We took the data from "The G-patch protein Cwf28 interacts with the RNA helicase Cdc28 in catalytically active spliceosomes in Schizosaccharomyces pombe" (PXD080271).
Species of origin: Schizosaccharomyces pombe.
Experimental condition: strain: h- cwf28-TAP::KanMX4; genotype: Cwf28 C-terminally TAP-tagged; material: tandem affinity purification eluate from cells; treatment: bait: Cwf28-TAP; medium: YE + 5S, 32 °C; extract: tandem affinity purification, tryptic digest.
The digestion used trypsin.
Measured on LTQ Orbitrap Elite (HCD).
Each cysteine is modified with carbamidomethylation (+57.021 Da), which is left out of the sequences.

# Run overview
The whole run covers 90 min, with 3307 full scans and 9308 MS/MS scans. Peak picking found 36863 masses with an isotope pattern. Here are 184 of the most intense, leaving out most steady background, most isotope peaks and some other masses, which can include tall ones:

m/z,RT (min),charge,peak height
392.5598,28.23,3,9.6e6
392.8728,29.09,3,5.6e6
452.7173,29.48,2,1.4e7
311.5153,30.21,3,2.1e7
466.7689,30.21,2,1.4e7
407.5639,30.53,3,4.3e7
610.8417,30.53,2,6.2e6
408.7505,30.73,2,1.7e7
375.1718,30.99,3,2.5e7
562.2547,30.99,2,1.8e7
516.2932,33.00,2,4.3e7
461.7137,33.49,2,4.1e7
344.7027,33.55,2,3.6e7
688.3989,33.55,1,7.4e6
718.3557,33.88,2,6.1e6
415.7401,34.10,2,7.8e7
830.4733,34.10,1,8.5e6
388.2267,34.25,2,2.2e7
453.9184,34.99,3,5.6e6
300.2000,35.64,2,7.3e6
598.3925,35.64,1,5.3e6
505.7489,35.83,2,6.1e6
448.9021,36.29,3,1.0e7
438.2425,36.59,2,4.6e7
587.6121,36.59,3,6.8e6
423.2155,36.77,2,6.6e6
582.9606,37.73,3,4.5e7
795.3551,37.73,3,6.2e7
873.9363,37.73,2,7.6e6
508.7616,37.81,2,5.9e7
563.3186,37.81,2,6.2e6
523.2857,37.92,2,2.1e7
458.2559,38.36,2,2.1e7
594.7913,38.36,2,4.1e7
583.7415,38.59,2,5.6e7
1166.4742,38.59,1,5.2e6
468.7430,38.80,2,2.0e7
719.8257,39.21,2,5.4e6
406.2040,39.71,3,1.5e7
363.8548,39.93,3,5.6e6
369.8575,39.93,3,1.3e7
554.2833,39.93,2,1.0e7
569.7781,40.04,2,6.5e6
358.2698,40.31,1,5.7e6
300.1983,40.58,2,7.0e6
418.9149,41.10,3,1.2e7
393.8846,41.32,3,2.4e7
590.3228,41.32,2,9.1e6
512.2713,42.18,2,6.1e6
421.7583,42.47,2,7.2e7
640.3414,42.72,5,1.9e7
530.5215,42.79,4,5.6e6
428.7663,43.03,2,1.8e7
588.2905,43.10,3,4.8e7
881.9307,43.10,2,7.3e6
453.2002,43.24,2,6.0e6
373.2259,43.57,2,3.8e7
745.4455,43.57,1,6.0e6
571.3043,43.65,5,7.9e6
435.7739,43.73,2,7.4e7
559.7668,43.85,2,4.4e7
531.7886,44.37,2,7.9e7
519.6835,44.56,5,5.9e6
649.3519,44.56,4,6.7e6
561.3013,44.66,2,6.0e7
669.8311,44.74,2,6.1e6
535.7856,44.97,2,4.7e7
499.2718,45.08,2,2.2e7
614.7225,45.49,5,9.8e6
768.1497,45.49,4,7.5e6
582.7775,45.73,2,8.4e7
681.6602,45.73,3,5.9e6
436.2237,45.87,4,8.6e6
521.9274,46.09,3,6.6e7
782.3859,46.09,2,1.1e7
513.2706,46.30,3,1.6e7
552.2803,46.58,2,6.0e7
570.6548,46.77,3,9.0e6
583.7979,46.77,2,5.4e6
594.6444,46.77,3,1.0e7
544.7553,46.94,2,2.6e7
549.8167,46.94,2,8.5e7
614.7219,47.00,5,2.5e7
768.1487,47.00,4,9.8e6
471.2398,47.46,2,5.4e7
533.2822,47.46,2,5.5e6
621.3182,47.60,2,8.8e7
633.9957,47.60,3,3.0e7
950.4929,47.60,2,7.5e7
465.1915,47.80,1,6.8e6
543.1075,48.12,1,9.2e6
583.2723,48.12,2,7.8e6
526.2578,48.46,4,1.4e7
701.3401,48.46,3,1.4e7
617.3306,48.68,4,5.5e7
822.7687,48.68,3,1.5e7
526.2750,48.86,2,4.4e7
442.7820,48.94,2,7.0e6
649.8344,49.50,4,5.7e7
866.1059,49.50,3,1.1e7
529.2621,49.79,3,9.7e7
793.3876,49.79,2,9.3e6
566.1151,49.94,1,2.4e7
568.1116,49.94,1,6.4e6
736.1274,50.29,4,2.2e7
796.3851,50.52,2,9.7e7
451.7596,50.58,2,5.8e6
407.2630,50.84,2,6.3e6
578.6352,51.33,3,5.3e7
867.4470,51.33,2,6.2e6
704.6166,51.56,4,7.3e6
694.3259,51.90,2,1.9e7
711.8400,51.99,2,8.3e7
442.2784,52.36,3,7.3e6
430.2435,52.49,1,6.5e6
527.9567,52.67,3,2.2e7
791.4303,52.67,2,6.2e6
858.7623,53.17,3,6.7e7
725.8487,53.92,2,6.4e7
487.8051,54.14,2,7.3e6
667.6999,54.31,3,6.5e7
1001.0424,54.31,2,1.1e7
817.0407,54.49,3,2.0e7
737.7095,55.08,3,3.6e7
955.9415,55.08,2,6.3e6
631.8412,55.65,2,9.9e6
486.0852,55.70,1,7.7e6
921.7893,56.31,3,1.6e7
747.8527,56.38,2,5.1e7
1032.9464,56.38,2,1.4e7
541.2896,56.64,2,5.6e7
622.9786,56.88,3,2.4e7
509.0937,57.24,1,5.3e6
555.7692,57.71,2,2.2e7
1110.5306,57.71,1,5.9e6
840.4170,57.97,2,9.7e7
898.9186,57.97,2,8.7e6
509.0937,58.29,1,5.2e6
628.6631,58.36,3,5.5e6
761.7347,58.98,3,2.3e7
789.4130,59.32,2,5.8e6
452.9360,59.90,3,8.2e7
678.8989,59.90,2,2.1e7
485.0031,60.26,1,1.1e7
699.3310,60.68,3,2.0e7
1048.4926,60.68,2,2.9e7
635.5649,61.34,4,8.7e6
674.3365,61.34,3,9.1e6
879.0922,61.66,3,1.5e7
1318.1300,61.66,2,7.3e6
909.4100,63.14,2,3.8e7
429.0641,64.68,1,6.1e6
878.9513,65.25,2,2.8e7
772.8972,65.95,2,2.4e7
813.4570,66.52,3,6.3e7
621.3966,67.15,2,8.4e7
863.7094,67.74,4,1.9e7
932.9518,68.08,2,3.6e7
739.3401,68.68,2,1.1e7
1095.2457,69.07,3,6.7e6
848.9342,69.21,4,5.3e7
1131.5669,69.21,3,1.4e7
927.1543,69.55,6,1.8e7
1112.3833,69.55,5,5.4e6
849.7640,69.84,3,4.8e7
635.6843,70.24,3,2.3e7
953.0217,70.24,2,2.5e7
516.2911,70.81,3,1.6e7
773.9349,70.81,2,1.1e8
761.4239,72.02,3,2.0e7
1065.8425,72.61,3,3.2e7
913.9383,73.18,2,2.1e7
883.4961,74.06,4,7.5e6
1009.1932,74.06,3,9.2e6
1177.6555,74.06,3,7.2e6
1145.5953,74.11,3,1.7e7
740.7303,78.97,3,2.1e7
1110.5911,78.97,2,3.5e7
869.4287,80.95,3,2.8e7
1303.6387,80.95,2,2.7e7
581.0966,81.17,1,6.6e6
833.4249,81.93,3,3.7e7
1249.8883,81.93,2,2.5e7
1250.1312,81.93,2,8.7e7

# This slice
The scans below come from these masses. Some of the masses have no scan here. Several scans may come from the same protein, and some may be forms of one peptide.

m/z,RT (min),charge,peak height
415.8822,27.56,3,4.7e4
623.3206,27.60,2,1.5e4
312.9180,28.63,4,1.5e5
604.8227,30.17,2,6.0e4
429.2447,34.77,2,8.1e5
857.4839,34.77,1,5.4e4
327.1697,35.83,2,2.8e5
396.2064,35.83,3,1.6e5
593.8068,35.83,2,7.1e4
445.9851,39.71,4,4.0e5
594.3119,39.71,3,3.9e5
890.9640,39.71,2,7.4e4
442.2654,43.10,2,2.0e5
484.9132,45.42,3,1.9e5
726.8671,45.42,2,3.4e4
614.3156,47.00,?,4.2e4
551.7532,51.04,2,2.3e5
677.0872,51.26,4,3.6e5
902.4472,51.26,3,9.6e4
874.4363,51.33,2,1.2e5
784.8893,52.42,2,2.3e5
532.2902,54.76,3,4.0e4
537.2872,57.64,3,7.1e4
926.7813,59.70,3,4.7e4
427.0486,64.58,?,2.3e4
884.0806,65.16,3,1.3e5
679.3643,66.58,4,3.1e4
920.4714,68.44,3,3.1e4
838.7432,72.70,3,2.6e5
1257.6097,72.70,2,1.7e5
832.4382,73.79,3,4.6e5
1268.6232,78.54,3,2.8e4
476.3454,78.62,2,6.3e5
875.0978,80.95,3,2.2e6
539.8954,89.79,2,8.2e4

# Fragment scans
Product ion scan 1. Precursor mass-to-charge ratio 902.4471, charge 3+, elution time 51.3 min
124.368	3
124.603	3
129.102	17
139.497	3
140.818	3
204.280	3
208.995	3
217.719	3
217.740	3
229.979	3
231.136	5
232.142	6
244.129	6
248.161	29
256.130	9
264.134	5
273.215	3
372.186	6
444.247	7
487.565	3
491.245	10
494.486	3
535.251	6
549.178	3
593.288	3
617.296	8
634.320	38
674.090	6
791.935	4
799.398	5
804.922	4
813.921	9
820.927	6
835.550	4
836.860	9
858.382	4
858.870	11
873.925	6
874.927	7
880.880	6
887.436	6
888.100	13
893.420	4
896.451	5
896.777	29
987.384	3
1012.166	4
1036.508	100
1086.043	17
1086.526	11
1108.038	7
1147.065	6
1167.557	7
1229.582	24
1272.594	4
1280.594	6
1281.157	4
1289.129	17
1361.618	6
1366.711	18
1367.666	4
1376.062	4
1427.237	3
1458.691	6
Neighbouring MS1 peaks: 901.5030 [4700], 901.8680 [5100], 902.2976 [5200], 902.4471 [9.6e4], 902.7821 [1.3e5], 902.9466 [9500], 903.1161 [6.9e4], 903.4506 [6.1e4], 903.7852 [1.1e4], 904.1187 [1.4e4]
Shortlist:
1) KDQYVPEVSELEVDRVNVDQDTK (prob. 90%)
Annotation:
129.102: y1-H2O
231.136: y2-NH3
244.129: b2
248.161: y2
372.186: b3
491.245: y4
535.251: b4
617.296: b5-NH3
634.320: b5
873.925: y15++
896.451: precursor-H2O+++
896.777: precursor-NH3+++
1036.508: y18++
1086.043: y19++
1108.038: b19++
1167.557: y20++
1229.582: b21++
1280.594: y22-NH3++
1289.129: y22++

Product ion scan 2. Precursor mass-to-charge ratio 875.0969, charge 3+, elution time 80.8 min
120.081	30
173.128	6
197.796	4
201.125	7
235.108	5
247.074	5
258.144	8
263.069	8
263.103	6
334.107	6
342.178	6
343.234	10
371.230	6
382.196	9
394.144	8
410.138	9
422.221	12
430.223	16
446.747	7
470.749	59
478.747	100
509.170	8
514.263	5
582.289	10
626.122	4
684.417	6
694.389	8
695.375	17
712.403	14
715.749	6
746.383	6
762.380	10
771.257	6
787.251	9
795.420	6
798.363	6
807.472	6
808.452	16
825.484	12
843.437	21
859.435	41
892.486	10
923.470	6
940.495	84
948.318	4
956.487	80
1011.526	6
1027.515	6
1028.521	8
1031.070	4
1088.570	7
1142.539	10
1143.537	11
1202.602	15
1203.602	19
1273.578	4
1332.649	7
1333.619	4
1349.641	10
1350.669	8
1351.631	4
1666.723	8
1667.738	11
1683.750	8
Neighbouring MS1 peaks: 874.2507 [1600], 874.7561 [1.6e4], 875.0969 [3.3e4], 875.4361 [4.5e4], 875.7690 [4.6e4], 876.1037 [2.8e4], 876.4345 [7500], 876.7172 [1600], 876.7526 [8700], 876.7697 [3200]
Shortlist:
1) SLGINNLLDFDFMDAPPPETLM[Oxidation]R selected as M+1 (prob. 90%)
Annotation:
120.081: immonium F
173.128: a2
201.125: b2
235.108: internal-DF-CO
247.074: internal-MD
258.144: b3
263.103: internal-DF
342.178: internal-INN
343.234: a4
371.230: b4
394.144: internal-DFM
430.223: y7++
446.747: y8-CH4SO++
478.747: y8++
509.170: internal-DFMD
514.263: y9++
582.289: b6-NH3
694.389: b7-H2O
695.375: b7-NH3
712.403: b7
762.380: y6
807.472: b8-H2O
808.452: b8-NH3
825.484: b8
859.435: y7
892.486: y8-CH4SO
923.470: b9-NH3
940.495: b9
956.487: y8
1027.515: y9
1028.521: y9 M+1
1142.539: y10
1143.537: y10 M+1
1202.602: b11
1203.602: b11 M+1
1273.578: y11
1332.649: b12-NH3

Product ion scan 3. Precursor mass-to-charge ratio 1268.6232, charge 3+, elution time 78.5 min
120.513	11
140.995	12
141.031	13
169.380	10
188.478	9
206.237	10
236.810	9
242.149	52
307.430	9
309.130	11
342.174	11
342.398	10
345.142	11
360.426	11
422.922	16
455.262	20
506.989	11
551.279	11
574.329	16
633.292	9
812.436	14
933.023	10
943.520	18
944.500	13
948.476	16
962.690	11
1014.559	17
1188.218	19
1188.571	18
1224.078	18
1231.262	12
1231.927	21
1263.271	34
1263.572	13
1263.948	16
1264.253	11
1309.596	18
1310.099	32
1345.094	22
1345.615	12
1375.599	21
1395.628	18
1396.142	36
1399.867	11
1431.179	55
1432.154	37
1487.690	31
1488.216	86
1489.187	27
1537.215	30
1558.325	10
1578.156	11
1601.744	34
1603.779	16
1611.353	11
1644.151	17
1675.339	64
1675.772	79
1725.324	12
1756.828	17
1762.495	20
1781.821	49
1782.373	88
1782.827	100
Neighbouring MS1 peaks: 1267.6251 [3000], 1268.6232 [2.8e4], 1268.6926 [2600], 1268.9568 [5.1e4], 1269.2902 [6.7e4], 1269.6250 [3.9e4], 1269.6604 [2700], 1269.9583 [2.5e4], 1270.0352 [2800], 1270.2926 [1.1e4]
Shortlist:
1) IQGGVFEVLATAGDTHLGGEDFDNALVEHFIQEFK (prob. 90%)
Annotation:
242.149: b2
342.174: internal-QGGV
455.262: b5
551.279: y4
812.436: b8-H2O
943.520: b9
948.476: y7
1014.559: b10
1309.596: y23++
1310.099: y23++ M+1
1395.628: y25++
1396.142: y25++ M+1
1431.179: y26++
1487.690: y27++
1488.216: b29-H2O++
1537.215: y28++
1601.744: y29++
1781.821: y33++

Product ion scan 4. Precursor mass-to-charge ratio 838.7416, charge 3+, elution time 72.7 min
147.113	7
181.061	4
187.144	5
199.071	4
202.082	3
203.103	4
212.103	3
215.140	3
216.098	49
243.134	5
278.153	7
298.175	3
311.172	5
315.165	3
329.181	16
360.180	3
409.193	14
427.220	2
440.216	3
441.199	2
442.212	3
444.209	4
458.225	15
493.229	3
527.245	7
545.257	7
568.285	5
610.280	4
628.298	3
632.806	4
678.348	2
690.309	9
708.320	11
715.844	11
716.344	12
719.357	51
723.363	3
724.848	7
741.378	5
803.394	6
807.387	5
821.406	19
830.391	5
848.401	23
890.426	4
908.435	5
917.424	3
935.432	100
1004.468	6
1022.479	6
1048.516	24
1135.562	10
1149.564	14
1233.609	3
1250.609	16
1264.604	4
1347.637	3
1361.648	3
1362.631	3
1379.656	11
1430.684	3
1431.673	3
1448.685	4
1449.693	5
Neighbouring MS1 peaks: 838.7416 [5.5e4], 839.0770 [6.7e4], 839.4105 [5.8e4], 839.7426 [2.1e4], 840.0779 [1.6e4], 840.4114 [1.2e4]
Shortlist:
1) SQLESYISNIETTISEPNVMMK (prob. 99%)
Annotation:
147.113: y1
187.144: internal-TI-CO
199.071: b2-NH3
202.082: internal-SN
203.103: internal-TT
212.103: internal-PN
215.140: internal-TI
216.098: b2
243.134: internal-LE
278.153: y2
311.172: b3-H2O
315.165: internal-ISN
329.181: b3
360.180: y6++
409.193: y3
427.220: internal-ISEP
440.216: b4-H2O
441.199: b4-NH3
442.212: internal-PNVM
444.209: internal-SNIE
458.225: b4
493.229: internal-LESY
527.245: b5-H2O
545.257: b5
690.309: b6-H2O
708.320: b6
719.357: y6
803.394: b7-H2O
821.406: b7
830.391: y7-H2O
848.401: y7
890.426: b8-H2O
908.435: b8
917.424: y8-H2O
935.432: y8
1004.468: b9-H2O
1022.479: b9
1048.516: y9
1135.562: b10
1149.564: y10
1250.609: y11
1264.604: b11
1347.637: b12-H2O
1361.648: y12-H2O
1362.631: y12-NH3
1379.656: y12
1448.685: b13-H2O
1449.693: b13-H2O M+1

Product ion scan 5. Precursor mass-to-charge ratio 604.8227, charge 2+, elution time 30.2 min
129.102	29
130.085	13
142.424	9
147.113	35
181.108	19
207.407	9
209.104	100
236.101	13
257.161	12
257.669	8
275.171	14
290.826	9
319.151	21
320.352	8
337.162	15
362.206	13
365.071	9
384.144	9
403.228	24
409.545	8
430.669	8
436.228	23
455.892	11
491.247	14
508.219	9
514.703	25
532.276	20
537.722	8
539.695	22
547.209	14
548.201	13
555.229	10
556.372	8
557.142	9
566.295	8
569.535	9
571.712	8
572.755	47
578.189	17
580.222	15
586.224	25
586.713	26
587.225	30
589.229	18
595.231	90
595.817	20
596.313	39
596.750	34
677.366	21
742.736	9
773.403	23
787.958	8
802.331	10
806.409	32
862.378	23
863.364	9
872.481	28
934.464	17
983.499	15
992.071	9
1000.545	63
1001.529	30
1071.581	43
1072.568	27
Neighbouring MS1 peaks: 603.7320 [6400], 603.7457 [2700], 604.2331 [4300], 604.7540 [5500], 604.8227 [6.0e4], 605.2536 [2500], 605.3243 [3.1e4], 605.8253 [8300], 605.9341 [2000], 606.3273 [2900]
Shortlist:
1) HAQVQLEQQK (prob. 99%)
Annotation:
129.102: y1-H2O
130.085: y1-NH3
147.113: y1
181.108: a2
209.104: b2
257.161: y2-H2O
275.171: y2
319.151: b3-H2O
337.162: b3
403.228: y3
436.228: b4
532.276: y4
595.817: precursor-H2O++
596.313: precursor-NH3++
677.366: b6
773.403: y6
806.409: b7
872.481: y7
934.464: b8
983.499: y8-NH3
1000.545: y8
1071.581: y9

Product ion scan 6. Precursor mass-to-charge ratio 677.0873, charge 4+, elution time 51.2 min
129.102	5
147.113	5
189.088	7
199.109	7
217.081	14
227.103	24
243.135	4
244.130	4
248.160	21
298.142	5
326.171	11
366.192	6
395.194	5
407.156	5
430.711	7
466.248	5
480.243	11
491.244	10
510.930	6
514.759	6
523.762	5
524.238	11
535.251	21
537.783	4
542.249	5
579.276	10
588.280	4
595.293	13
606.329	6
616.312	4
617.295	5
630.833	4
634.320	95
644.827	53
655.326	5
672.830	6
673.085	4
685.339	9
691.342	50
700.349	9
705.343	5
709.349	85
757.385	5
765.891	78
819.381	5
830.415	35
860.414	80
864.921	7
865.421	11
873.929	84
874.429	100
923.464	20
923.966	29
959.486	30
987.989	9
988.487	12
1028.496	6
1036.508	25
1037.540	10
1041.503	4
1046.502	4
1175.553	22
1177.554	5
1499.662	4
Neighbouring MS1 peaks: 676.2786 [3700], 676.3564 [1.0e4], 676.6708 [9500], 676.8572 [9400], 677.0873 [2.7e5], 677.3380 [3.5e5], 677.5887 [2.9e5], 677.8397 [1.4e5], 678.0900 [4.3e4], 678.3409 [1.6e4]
The same neutral mass as scan 1, in a different charge state and at about the same time. The peaks in common include that scan's b2, b4, b5, y2, y4, y15++ and y18++.
Shortlist:
1) KDQYVPEVSELEVDRVNVDQDTK (prob. 99%)
Annotation:
129.102: y1-H2O
147.113: y1
189.088: internal-SE-CO
217.081: internal-SE
227.103: b2-NH3
243.135: internal-EL
244.130: b2
248.160: y2
326.171: internal-VPE
366.192: b6++
407.156: internal-DQY
430.711: b7++
480.243: b8++
491.244: y4
510.930: y13+++
514.759: b9-H2O++
523.762: b9++
535.251: b4
537.783: y9++
542.249: internal-PEVSE
579.276: b10-H2O++
588.280: b10++
595.293: y10++
606.329: a5
616.312: b5-H2O
617.295: b5-NH3
634.320: b5
644.827: b11++
655.326: internal-PEVSEL
672.830: precursor-NH3++++
673.085: precursor-NH3++++ M+1
691.342: y18+++
700.349: b12-H2O++
705.343: y6
709.349: b12++
757.385: y13-NH3++
765.891: y13++
819.381: y7
830.415: y14++
860.414: b7
864.921: y15-H2O++
865.421: y15-NH3++
873.929: y15++
874.429: y15++ M+1
923.464: y16++
923.966: y16++ M+1
959.486: b8
987.989: y17++
988.487: y17++ M+1
1028.496: b9-H2O
1036.508: y18++
1046.502: b9
1175.553: b10

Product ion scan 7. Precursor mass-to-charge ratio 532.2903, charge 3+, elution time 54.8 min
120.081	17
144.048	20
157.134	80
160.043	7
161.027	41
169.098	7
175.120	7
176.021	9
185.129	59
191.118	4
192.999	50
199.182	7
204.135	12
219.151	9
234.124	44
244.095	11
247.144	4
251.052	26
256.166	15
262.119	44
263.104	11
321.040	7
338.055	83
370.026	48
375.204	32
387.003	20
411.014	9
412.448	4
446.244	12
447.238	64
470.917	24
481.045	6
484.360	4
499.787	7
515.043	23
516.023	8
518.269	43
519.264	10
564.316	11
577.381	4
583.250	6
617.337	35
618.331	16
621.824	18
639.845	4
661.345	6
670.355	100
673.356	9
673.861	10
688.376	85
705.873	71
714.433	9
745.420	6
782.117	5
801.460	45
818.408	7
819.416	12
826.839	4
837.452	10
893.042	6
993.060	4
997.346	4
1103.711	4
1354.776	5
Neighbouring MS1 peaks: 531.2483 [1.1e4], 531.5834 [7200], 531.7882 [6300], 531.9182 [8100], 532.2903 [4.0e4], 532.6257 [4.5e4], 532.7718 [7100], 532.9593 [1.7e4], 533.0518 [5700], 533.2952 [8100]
Shortlist:
1) AIAPDEANVHFLLGK (prob. 99%)
Annotation:
120.081: immonium F
157.134: a2
185.129: b2
204.135: y2
256.166: b3
447.238: y12+++
470.917: y13+++
499.787: y9++
564.316: y10++
621.824: y11++
661.345: y12-H2O++
670.355: y12++
705.873: y13++
714.433: y6

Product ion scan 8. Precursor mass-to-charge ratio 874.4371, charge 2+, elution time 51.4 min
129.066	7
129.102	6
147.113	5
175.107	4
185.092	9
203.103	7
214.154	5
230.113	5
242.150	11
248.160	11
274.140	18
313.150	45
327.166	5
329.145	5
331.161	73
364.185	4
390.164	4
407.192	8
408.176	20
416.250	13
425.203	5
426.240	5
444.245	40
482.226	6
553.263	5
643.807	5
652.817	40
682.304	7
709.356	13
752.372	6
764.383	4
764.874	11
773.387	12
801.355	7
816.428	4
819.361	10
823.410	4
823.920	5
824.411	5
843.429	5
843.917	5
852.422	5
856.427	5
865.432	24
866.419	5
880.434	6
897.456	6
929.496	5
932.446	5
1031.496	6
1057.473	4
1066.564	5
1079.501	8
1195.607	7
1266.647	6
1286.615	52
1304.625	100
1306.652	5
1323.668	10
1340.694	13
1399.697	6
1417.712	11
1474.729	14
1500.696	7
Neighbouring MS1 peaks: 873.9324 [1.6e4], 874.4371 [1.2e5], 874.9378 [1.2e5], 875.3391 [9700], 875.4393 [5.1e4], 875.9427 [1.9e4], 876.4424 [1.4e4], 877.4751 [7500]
Shortlist: no confident match

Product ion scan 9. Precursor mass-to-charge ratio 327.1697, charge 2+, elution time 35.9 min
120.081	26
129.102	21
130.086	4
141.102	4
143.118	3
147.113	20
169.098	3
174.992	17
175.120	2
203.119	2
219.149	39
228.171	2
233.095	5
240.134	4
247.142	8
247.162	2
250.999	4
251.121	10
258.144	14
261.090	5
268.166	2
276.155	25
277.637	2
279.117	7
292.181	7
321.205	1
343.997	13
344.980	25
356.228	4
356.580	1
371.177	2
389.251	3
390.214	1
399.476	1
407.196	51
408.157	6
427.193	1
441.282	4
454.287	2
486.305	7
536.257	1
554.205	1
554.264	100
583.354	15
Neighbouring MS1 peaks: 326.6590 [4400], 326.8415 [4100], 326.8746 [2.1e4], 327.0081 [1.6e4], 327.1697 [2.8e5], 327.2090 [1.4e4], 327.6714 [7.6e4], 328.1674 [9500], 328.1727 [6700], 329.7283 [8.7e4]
Shortlist: unidentified

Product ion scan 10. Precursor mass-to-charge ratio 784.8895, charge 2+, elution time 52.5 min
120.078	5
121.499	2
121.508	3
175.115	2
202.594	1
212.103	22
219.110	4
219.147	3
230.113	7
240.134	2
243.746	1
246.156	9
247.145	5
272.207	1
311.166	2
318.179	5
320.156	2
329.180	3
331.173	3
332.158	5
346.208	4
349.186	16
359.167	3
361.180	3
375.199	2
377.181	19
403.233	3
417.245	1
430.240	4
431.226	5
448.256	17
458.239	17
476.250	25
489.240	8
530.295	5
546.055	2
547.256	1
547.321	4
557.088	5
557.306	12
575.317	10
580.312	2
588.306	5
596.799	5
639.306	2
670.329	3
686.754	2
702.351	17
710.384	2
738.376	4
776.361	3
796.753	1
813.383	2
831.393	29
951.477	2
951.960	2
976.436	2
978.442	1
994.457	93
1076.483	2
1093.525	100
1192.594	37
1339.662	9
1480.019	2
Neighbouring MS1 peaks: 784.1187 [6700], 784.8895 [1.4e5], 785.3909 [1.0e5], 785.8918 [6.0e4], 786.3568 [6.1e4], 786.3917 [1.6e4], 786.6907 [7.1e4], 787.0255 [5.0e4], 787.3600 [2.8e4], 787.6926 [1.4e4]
Shortlist:
1) GTAFVVYENVQDAR (prob. 99%)
Annotation:
212.103: b3-H2O
219.147: internal-FV-CO
230.113: b3
246.156: y2
247.145: internal-FV
318.179: internal-AFV
349.186: a4
359.167: b4-H2O
361.180: y3
377.181: b4
417.245: internal-AFVV
448.256: a5
458.239: b5-H2O
476.250: b5
489.240: y4
547.321: a6
557.306: b6-H2O
575.317: b6
588.306: y5
596.799: y10++
670.329: y11++
702.351: y6
710.384: a7
738.376: b7
813.383: y7-H2O
831.393: y7
994.457: y8
1093.525: y9
1192.594: y10
1339.662: y11

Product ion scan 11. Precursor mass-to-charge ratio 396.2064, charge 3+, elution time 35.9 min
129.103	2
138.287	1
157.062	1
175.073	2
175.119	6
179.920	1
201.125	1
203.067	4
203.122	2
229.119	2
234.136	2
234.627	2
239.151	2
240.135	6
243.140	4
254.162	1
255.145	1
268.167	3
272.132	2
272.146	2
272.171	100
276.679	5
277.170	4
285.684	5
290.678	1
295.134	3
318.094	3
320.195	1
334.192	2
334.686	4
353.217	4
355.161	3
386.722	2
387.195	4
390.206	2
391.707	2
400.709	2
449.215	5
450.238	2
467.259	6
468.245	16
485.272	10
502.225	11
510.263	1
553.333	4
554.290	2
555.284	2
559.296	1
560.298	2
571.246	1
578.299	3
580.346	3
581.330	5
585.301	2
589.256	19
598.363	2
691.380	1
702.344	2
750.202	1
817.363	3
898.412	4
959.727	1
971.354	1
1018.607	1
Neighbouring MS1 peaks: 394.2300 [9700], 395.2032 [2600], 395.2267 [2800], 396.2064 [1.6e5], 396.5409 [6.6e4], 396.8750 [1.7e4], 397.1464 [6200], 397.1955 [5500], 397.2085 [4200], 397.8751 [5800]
Shortlist:
1) QKIDISDDPR (prob. 99%)
Annotation:
175.073: internal-SD-CO
175.119: y1
201.125: internal-IS
203.067: internal-SD
229.119: internal-ID
234.136: b4-H2O++
234.627: b4-NH3++
239.151: b2-H2O
240.135: b2-NH3
243.140: b4++
254.162: y2-H2O
255.145: y2-NH3
272.171: y2
290.678: b5-H2O++
295.134: y5++
318.094: internal-SDD
334.192: b6-H2O++
334.686: b6-NH3++
353.217: b3-NH3
387.195: y3
390.206: precursor-H2O+++
391.707: b7-H2O++
400.709: b7++
449.215: b8-H2O++
467.259: b4-H2O
468.245: b4-NH3
485.272: b4
502.225: y4
571.246: y5-H2O
580.346: b5-H2O
581.330: b5-NH3
589.256: y5
598.363: b5
702.344: y6
817.363: y7
898.412: b8-NH3

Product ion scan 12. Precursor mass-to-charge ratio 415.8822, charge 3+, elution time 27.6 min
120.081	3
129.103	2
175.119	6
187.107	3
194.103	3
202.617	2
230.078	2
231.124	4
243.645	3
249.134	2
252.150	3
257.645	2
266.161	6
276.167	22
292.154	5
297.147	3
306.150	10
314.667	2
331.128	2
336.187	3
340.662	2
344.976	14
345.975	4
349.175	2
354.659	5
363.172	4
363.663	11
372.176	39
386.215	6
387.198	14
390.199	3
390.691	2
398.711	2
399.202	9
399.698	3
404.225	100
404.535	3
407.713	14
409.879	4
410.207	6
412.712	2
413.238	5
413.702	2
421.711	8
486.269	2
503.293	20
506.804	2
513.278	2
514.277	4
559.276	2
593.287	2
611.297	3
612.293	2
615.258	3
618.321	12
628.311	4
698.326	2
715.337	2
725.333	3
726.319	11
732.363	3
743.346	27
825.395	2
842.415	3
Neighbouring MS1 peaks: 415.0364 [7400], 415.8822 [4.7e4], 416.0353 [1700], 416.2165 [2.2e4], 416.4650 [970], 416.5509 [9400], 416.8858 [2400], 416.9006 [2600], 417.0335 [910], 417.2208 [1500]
Shortlist:
1) KHFTNDVQTR (prob. 99%)
Annotation:
120.081: immonium F
175.119: y1
194.103: y3-NH3++
202.617: y3++
230.078: internal-ND
249.134: b2-NH3
252.150: y4++
257.645: b4++
266.161: b2
276.167: y2
306.150: b5-NH3++
314.667: b5++
363.172: b6-H2O++
363.663: b6-NH3++
372.176: b6++
386.215: y3-H2O
387.198: y3-NH3
404.225: y3
409.879: precursor-H2O+++
410.207: precursor-NH3+++
421.711: b7++
486.269: y4-NH3
503.293: y4
514.277: b4
559.276: y9++
611.297: b5-NH3
618.321: y5
715.337: y6-NH3
725.333: b6-H2O
726.319: b6-NH3
732.363: y6
743.346: b6
825.395: b7-NH3
842.415: b7

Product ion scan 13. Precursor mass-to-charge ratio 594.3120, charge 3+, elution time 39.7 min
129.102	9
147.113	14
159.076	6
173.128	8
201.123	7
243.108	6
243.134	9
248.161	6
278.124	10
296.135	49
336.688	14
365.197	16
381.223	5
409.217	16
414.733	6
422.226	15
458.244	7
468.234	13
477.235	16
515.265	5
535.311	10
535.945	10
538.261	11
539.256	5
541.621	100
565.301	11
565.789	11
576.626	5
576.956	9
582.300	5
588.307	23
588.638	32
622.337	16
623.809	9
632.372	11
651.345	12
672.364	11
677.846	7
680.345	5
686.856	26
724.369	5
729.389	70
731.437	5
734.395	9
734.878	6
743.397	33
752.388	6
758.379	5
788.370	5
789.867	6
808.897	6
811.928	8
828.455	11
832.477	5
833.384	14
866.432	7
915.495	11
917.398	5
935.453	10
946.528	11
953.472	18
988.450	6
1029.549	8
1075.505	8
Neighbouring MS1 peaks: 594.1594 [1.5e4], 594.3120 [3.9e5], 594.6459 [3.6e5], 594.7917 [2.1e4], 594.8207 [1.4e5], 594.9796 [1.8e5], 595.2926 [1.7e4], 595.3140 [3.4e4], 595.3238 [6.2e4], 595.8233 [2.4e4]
Shortlist:
1) SAHIEITNSVGHLSSTK (prob. 99%)
Annotation:
129.102: y1-H2O
147.113: y1
159.076: b2
173.128: internal-LS-CO
201.123: internal-LS
243.134: internal-IE
248.161: y2
278.124: b3-H2O
296.135: b3
336.688: y6++
365.197: y7++
381.223: a4
409.217: b4
414.733: y8++
422.226: y4
458.244: y9++
468.234: b9-H2O++
477.235: b9++
515.265: y10++
535.311: y5
538.261: b5
541.621: y15+++
565.301: y16+++
565.789: y11++
588.307: precursor-H2O+++
588.638: precursor-NH3+++
622.337: y12++
623.809: b12++
651.345: b6
672.364: y6
677.846: y13-H2O++
680.345: b13++
686.856: y13++
729.389: y7
734.395: b7-H2O
734.878: y14-NH3++
743.397: y14++
752.388: b7
758.379: b15-H2O++
808.897: b16-H2O++
811.928: y15++
828.455: y8
866.432: b8
915.495: y9
935.453: b9-H2O
953.472: b9
1029.549: y10

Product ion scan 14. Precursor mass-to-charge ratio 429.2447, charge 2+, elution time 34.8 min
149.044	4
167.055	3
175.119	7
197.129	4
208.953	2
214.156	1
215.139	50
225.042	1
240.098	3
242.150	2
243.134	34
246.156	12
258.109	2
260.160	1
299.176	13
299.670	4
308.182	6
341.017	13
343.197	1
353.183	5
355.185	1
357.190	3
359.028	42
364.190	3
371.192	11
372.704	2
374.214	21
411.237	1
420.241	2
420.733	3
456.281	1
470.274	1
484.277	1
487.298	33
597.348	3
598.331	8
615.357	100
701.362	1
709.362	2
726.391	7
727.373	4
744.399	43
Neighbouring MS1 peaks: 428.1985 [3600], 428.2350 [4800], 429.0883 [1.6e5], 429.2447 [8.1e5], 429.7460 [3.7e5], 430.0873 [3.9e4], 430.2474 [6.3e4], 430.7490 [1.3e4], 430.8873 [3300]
Shortlist:
1) LEQLQAR (prob. 99%)
Annotation:
175.119: y1
214.156: internal-QL-CO
215.139: a2
240.098: internal-EQ-H2O
242.150: internal-QL
243.134: b2
246.156: y2
258.109: internal-EQ
299.670: y5-NH3++
308.182: y5++
343.197: a3
353.183: b3-H2O
357.190: y3-NH3
364.190: y6-NH3++
371.192: b3
372.704: y6++
374.214: y3
420.241: precursor-H2O++
420.733: precursor-NH3++
456.281: a4
470.274: y4-NH3
484.277: b4
487.298: y4
598.331: y5-NH3
615.357: y5
726.391: y6-H2O
727.373: y6-NH3
744.399: y6

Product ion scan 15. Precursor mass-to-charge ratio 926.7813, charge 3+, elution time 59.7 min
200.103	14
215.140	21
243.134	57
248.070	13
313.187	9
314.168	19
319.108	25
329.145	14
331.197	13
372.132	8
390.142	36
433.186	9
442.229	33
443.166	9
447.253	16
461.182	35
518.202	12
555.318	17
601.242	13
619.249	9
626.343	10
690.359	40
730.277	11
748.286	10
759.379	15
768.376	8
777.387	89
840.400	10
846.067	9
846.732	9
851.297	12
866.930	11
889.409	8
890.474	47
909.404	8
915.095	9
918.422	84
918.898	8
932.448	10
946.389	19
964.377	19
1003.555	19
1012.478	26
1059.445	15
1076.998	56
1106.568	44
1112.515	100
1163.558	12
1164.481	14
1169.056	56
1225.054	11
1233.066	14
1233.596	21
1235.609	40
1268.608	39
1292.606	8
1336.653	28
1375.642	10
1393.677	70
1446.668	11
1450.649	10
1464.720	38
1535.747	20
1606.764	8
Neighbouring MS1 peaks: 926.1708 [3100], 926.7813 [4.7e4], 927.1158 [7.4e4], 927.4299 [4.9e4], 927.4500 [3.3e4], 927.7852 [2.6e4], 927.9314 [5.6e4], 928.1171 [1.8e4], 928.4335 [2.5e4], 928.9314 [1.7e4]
Shortlist:
1) IEAQLAECMSQLELEDTNTDALRK (prob. 90%)
Annotation:
215.140: a2
243.134: b2
313.187: internal-AQL
314.168: b3
329.145: internal-EAQ
442.229: b4
555.318: b5
626.343: b6
759.379: y13++
846.067: y22+++
866.930: y15++
932.448: y16++
1012.478: y17++
1076.998: y18++
1112.515: y19++
1169.056: y20++
1233.066: y21++
1268.608: y22++

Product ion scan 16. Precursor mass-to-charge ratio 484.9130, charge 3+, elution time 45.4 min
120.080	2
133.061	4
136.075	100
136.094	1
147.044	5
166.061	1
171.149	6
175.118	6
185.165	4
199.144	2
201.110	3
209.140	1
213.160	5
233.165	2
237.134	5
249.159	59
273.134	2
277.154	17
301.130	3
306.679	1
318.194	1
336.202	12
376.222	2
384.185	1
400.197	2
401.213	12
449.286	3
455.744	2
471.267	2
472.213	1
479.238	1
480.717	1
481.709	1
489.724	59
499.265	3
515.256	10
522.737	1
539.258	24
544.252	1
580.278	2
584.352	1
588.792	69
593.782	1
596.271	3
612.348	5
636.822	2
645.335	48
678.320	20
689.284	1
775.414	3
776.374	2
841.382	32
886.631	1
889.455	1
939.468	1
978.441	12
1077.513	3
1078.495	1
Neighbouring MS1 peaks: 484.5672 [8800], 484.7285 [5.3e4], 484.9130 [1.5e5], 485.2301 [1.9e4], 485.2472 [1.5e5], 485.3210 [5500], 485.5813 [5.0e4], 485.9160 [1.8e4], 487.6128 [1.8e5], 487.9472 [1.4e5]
Shortlist:
1) YLVVHYYNPER (prob. 99%)
Annotation:
136.075: immonium Y
171.149: internal-VV-CO
175.118: y1
185.165: internal-LV-CO
199.144: internal-VV
201.110: y3++
209.140: internal-VH-CO
213.160: internal-LV
237.134: internal-VH
249.159: a2
273.134: internal-HY-CO
277.154: b2
301.130: internal-HY
306.679: b5++
336.202: internal-VVH
376.222: b3
384.185: y3-NH3
400.197: internal-VHY
401.213: y3
449.286: internal-LVVH
479.238: precursor-NH3+++
480.717: y7-H2O++
489.724: y7++
499.265: internal-VVHY
515.256: y4
539.258: y8++
580.278: y9-NH3++
584.352: a5
588.792: y9++
612.348: b5
636.822: y10-NH3++
645.335: y10++
678.320: y5
775.414: b6
841.382: y6
978.441: y7
1077.513: y8

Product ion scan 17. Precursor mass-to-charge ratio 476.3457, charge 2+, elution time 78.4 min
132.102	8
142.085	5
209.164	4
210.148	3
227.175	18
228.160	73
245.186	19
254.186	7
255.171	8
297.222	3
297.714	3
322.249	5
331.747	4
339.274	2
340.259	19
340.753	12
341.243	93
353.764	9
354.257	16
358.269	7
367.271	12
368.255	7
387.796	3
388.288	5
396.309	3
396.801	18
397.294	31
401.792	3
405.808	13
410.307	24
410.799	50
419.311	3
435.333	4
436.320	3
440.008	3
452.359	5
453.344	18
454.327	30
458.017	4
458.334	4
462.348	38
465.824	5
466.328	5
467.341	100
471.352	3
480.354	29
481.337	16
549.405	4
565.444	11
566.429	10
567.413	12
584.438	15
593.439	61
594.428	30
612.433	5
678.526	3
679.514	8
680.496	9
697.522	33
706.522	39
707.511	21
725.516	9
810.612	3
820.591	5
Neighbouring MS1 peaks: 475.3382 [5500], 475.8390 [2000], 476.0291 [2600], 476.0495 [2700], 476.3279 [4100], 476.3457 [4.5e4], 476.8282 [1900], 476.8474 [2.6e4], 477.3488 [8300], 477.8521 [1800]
Shortlist: no reliable match

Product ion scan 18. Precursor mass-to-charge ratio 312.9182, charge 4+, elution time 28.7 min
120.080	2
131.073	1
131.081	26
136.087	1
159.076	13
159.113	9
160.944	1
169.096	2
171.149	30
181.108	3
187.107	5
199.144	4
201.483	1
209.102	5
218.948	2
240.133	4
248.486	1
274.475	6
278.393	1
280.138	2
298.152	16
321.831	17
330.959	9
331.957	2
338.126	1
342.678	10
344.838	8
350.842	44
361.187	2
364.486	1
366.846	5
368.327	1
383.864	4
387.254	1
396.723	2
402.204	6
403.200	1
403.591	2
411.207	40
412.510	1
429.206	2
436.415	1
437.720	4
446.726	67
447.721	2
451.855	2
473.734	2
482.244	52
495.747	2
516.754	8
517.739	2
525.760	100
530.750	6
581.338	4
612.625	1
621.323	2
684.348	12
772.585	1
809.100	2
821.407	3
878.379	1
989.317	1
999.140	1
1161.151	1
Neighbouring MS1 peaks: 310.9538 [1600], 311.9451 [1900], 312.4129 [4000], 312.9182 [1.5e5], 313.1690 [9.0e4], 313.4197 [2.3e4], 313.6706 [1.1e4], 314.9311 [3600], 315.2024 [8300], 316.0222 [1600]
Shortlist: no peptide assigned

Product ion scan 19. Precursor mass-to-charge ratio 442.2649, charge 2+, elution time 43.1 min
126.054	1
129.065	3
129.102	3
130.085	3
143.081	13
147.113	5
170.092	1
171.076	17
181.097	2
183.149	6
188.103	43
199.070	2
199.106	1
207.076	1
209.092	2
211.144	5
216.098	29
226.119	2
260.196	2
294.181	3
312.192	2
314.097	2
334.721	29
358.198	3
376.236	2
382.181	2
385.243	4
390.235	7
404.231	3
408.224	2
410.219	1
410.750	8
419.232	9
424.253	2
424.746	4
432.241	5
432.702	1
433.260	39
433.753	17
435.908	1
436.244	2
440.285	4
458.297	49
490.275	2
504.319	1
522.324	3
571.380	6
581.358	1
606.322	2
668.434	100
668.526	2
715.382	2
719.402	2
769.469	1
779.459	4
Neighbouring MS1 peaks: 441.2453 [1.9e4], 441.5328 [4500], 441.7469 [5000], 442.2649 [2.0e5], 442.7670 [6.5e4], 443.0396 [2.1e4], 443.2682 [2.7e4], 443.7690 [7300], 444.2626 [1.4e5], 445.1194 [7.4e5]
Shortlist:
1) NTPIPTIK (prob. 99%)
Annotation:
129.102: y1-H2O
130.085: y1-NH3
147.113: y1
181.097: internal-TP-H2O
183.149: internal-PI-CO
188.103: a2
199.070: b2-NH3
199.106: internal-TP
211.144: internal-PI
216.098: b2
260.196: y2
294.181: internal-TPI-H2O
312.192: internal-TPI
334.721: y6++
376.236: y7-H2O++
385.243: y7++
408.224: b4-H2O
433.260: precursor-H2O++
433.753: precursor-NH3++
440.285: y4-H2O
458.297: y4
522.324: internal-PIPTI
571.380: y5
606.322: b6-H2O
668.434: y6
719.402: b7-H2O

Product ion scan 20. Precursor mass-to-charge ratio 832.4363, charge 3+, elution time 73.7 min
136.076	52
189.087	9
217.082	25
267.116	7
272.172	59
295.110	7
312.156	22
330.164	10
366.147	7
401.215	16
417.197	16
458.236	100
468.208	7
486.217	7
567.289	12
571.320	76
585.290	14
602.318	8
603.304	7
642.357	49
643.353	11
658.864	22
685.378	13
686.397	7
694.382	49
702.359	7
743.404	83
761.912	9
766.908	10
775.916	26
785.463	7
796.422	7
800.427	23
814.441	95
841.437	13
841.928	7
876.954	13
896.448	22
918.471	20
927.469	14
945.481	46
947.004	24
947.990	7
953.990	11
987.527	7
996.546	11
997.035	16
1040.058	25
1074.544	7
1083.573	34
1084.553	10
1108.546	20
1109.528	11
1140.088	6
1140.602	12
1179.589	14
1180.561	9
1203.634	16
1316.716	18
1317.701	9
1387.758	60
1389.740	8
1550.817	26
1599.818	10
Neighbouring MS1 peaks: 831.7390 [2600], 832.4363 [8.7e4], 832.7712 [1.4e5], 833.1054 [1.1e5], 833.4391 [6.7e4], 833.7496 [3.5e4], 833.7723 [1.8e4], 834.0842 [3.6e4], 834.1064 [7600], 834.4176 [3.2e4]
Shortlist:
1) DTLSSVVGHPPLLAYMATALGEPR (prob. 99%)
Annotation:
136.076: immonium Y
189.087: a2
217.082: b2
267.116: internal-YM-CO
272.172: y2
295.110: internal-YM
312.156: b3-H2O
330.164: b3
366.147: internal-AYM
401.215: y3
417.197: b4
458.236: y4
486.217: b5-H2O
571.320: y5
585.290: b6-H2O
602.318: b12++
603.304: b6
642.357: y6
658.864: b13++
685.378: b14-H2O++
694.382: b14++
702.359: b7
743.404: y7
766.908: b15-H2O++
775.916: b15++
796.422: y8-H2O
800.427: y15++
814.441: y8
841.437: b16++
876.954: b17++
896.448: b9
918.471: b18-H2O++
927.469: b18++
945.481: y9
947.004: y18++
953.990: b19-H2O++
987.527: y19-H2O++
996.546: y19++
1040.058: y20++
1083.573: y21++
1108.546: y10
1179.589: y11
1203.634: b12
1316.716: b13
1387.758: b14
1550.817: b15

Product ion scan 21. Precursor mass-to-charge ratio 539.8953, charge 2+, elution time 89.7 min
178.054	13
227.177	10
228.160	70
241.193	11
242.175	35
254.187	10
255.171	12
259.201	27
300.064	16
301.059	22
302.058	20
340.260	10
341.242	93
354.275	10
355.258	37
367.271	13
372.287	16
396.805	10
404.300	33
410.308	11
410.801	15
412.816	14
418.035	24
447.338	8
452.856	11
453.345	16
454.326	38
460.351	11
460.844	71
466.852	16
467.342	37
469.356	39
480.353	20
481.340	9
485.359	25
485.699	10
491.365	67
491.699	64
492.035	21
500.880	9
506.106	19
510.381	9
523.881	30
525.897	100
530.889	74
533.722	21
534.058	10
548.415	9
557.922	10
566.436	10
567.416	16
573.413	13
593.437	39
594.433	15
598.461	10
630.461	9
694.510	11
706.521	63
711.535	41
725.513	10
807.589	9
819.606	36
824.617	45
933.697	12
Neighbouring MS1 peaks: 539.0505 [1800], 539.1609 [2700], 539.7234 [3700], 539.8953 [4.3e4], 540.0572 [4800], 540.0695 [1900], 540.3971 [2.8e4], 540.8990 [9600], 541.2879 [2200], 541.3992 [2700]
Shortlist: unknown

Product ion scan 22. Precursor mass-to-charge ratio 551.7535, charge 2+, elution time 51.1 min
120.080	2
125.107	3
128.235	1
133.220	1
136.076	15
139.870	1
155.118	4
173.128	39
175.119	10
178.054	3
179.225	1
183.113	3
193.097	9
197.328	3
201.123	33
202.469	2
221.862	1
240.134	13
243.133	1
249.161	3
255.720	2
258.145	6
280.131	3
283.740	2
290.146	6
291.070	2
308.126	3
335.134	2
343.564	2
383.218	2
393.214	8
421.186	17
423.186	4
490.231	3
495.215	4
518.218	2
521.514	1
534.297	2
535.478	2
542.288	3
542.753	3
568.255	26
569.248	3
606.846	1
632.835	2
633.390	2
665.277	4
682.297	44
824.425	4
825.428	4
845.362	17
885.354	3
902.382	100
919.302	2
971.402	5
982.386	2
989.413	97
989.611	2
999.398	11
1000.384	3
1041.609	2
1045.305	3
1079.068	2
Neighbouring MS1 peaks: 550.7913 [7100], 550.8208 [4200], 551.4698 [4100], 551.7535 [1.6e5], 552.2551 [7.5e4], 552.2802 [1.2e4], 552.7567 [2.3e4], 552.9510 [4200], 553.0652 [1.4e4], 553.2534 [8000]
Shortlist:
1) LSGYNFMDR (prob. 99%)
Annotation:
120.080: immonium F
136.076: immonium Y
173.128: a2
175.119: y1
183.113: b2-H2O
201.123: b2
240.134: b3-H2O
258.145: b3
290.146: y2
308.126: internal-SGY
335.134: internal-GYN
421.186: y3
423.186: y6++
495.215: y8++
542.753: precursor-H2O++
568.255: y4
665.277: y5-NH3
682.297: y5
845.362: y6
885.354: y7-NH3
902.382: y7
971.402: y8-H2O
989.413: y8

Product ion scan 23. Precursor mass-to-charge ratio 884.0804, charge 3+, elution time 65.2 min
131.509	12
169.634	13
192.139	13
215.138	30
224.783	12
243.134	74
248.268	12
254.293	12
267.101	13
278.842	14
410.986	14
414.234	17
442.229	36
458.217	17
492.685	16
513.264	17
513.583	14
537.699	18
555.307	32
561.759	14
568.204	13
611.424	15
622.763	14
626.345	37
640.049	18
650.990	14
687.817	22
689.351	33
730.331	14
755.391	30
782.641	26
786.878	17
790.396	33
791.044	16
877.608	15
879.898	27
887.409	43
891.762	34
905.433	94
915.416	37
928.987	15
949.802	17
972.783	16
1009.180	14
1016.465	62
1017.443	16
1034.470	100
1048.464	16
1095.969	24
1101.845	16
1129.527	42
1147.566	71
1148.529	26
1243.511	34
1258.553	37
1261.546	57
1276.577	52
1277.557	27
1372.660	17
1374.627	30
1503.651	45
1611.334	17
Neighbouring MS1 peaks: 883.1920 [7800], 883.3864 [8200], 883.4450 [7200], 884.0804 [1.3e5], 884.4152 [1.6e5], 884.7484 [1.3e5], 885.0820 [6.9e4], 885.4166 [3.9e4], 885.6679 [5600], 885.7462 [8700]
Relative to scan 15, the neutral mass is about 128.10 Da lighter. Recurring here: scan 15's b2, b4, b5 and b6. Shifted by that mass, divided by the ion's charge: scan 15's y19++ to 1048.464 (y18++ here).
Shortlist:
1) IEAQLAECMSQLELEDTNTDALR (prob. 99%)
Annotation:
215.138: a2
243.134: b2
414.234: a4
442.229: b4
555.307: b5
626.345: b6
689.351: y6
755.391: b7
790.396: y7
887.409: y8-H2O
905.433: y8
915.416: b8
1016.465: y9-H2O
1017.443: y9-NH3
1034.470: y9
1048.464: y18++
1129.527: y10-H2O
1147.566: y10
1243.511: b11-H2O
1261.546: b11
1276.577: y11
1372.660: y12-NH3
1374.627: b12
1503.651: b13

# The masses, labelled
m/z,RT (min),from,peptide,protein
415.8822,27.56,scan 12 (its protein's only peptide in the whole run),KHFTNDVQTR,dsk1 (rests on one peptide)
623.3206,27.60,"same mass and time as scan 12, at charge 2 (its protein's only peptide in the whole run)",KHFTNDVQTR,dsk1 (rests on one peptide)
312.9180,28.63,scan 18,unknown,-
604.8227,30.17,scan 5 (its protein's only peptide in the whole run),HAQVQLEQQK,rrp17 (rests on one peptide)
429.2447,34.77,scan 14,LEQLQAR,SPBC211.05
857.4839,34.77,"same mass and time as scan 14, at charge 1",LEQLQAR,SPBC211.05
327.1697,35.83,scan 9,unknown,-
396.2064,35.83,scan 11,QKIDISDDPR,sks2
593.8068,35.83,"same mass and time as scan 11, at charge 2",QKIDISDDPR,sks2
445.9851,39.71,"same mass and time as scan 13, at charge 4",SAHIEITNSVGHLSSTK,sks2
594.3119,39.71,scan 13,SAHIEITNSVGHLSSTK,sks2
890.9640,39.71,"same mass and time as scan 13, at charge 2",SAHIEITNSVGHLSSTK,sks2
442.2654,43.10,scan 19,NTPIPTIK,sks2
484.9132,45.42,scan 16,YLVVHYYNPER,SPBC29A3.07c
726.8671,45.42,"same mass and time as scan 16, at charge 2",YLVVHYYNPER,SPBC29A3.07c
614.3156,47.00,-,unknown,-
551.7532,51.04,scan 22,LSGYNFMDR,SPBC29A3.07c
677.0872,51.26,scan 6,KDQYVPEVSELEVDRVNVDQDTK,rps1701
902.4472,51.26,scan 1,KDQYVPEVSELEVDRVNVDQDTK,rps1701
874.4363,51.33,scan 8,unknown,-
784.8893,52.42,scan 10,GTAFVVYENVQDAR,SPBC29A3.07c
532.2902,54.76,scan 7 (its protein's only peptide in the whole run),AIAPDEANVHFLLGK,nuc2 (rests on one peptide)
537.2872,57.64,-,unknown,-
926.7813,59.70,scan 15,IEAQLAECMSQLELEDTNTDALRK,sks2
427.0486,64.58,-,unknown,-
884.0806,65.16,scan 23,IEAQLAECMSQLELEDTNTDALR,sks2
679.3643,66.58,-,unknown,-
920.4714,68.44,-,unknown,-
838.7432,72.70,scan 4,SQLESYISNIETTISEPNVMMK,sks2
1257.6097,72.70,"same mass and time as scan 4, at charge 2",SQLESYISNIETTISEPNVMMK,sks2
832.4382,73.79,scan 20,DTLSSVVGHPPLLAYMATALGEPR,SPBC211.05
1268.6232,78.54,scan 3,IQGGVFEVLATAGDTHLGGEDFDNALVEHFIQEFK,sks2
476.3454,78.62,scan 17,unknown,-
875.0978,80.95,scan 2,SLGINNLLDFDFMDAPPPETLM[Oxidation]R selected as M+1,cdc28
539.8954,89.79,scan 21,unknown,-

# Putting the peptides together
- Scans 3, 4, 11, 13, 15, 19 and 23: 7 peptides of Ribosome-associated molecular chaperone sks2 (sks2, Q10284). These scans cover residues 214-248, 251-260, 420-427, 501-517, 543-564 and 573-596 of its 613 residues.
- Scans 10, 16 and 22: 3 peptides of Splicing factor 3B subunit 6-like protein (SPBC29A3.07c, O59670). These scans cover residues 51-64 and 70-89 of its 115 residues.
- Scans 14 and 20: 2 peptides of Uncharacterized protein C211.05 (SPBC211.05, Q9P7R6). These scans cover residues 11-17 and 38-61 of its 85 residues.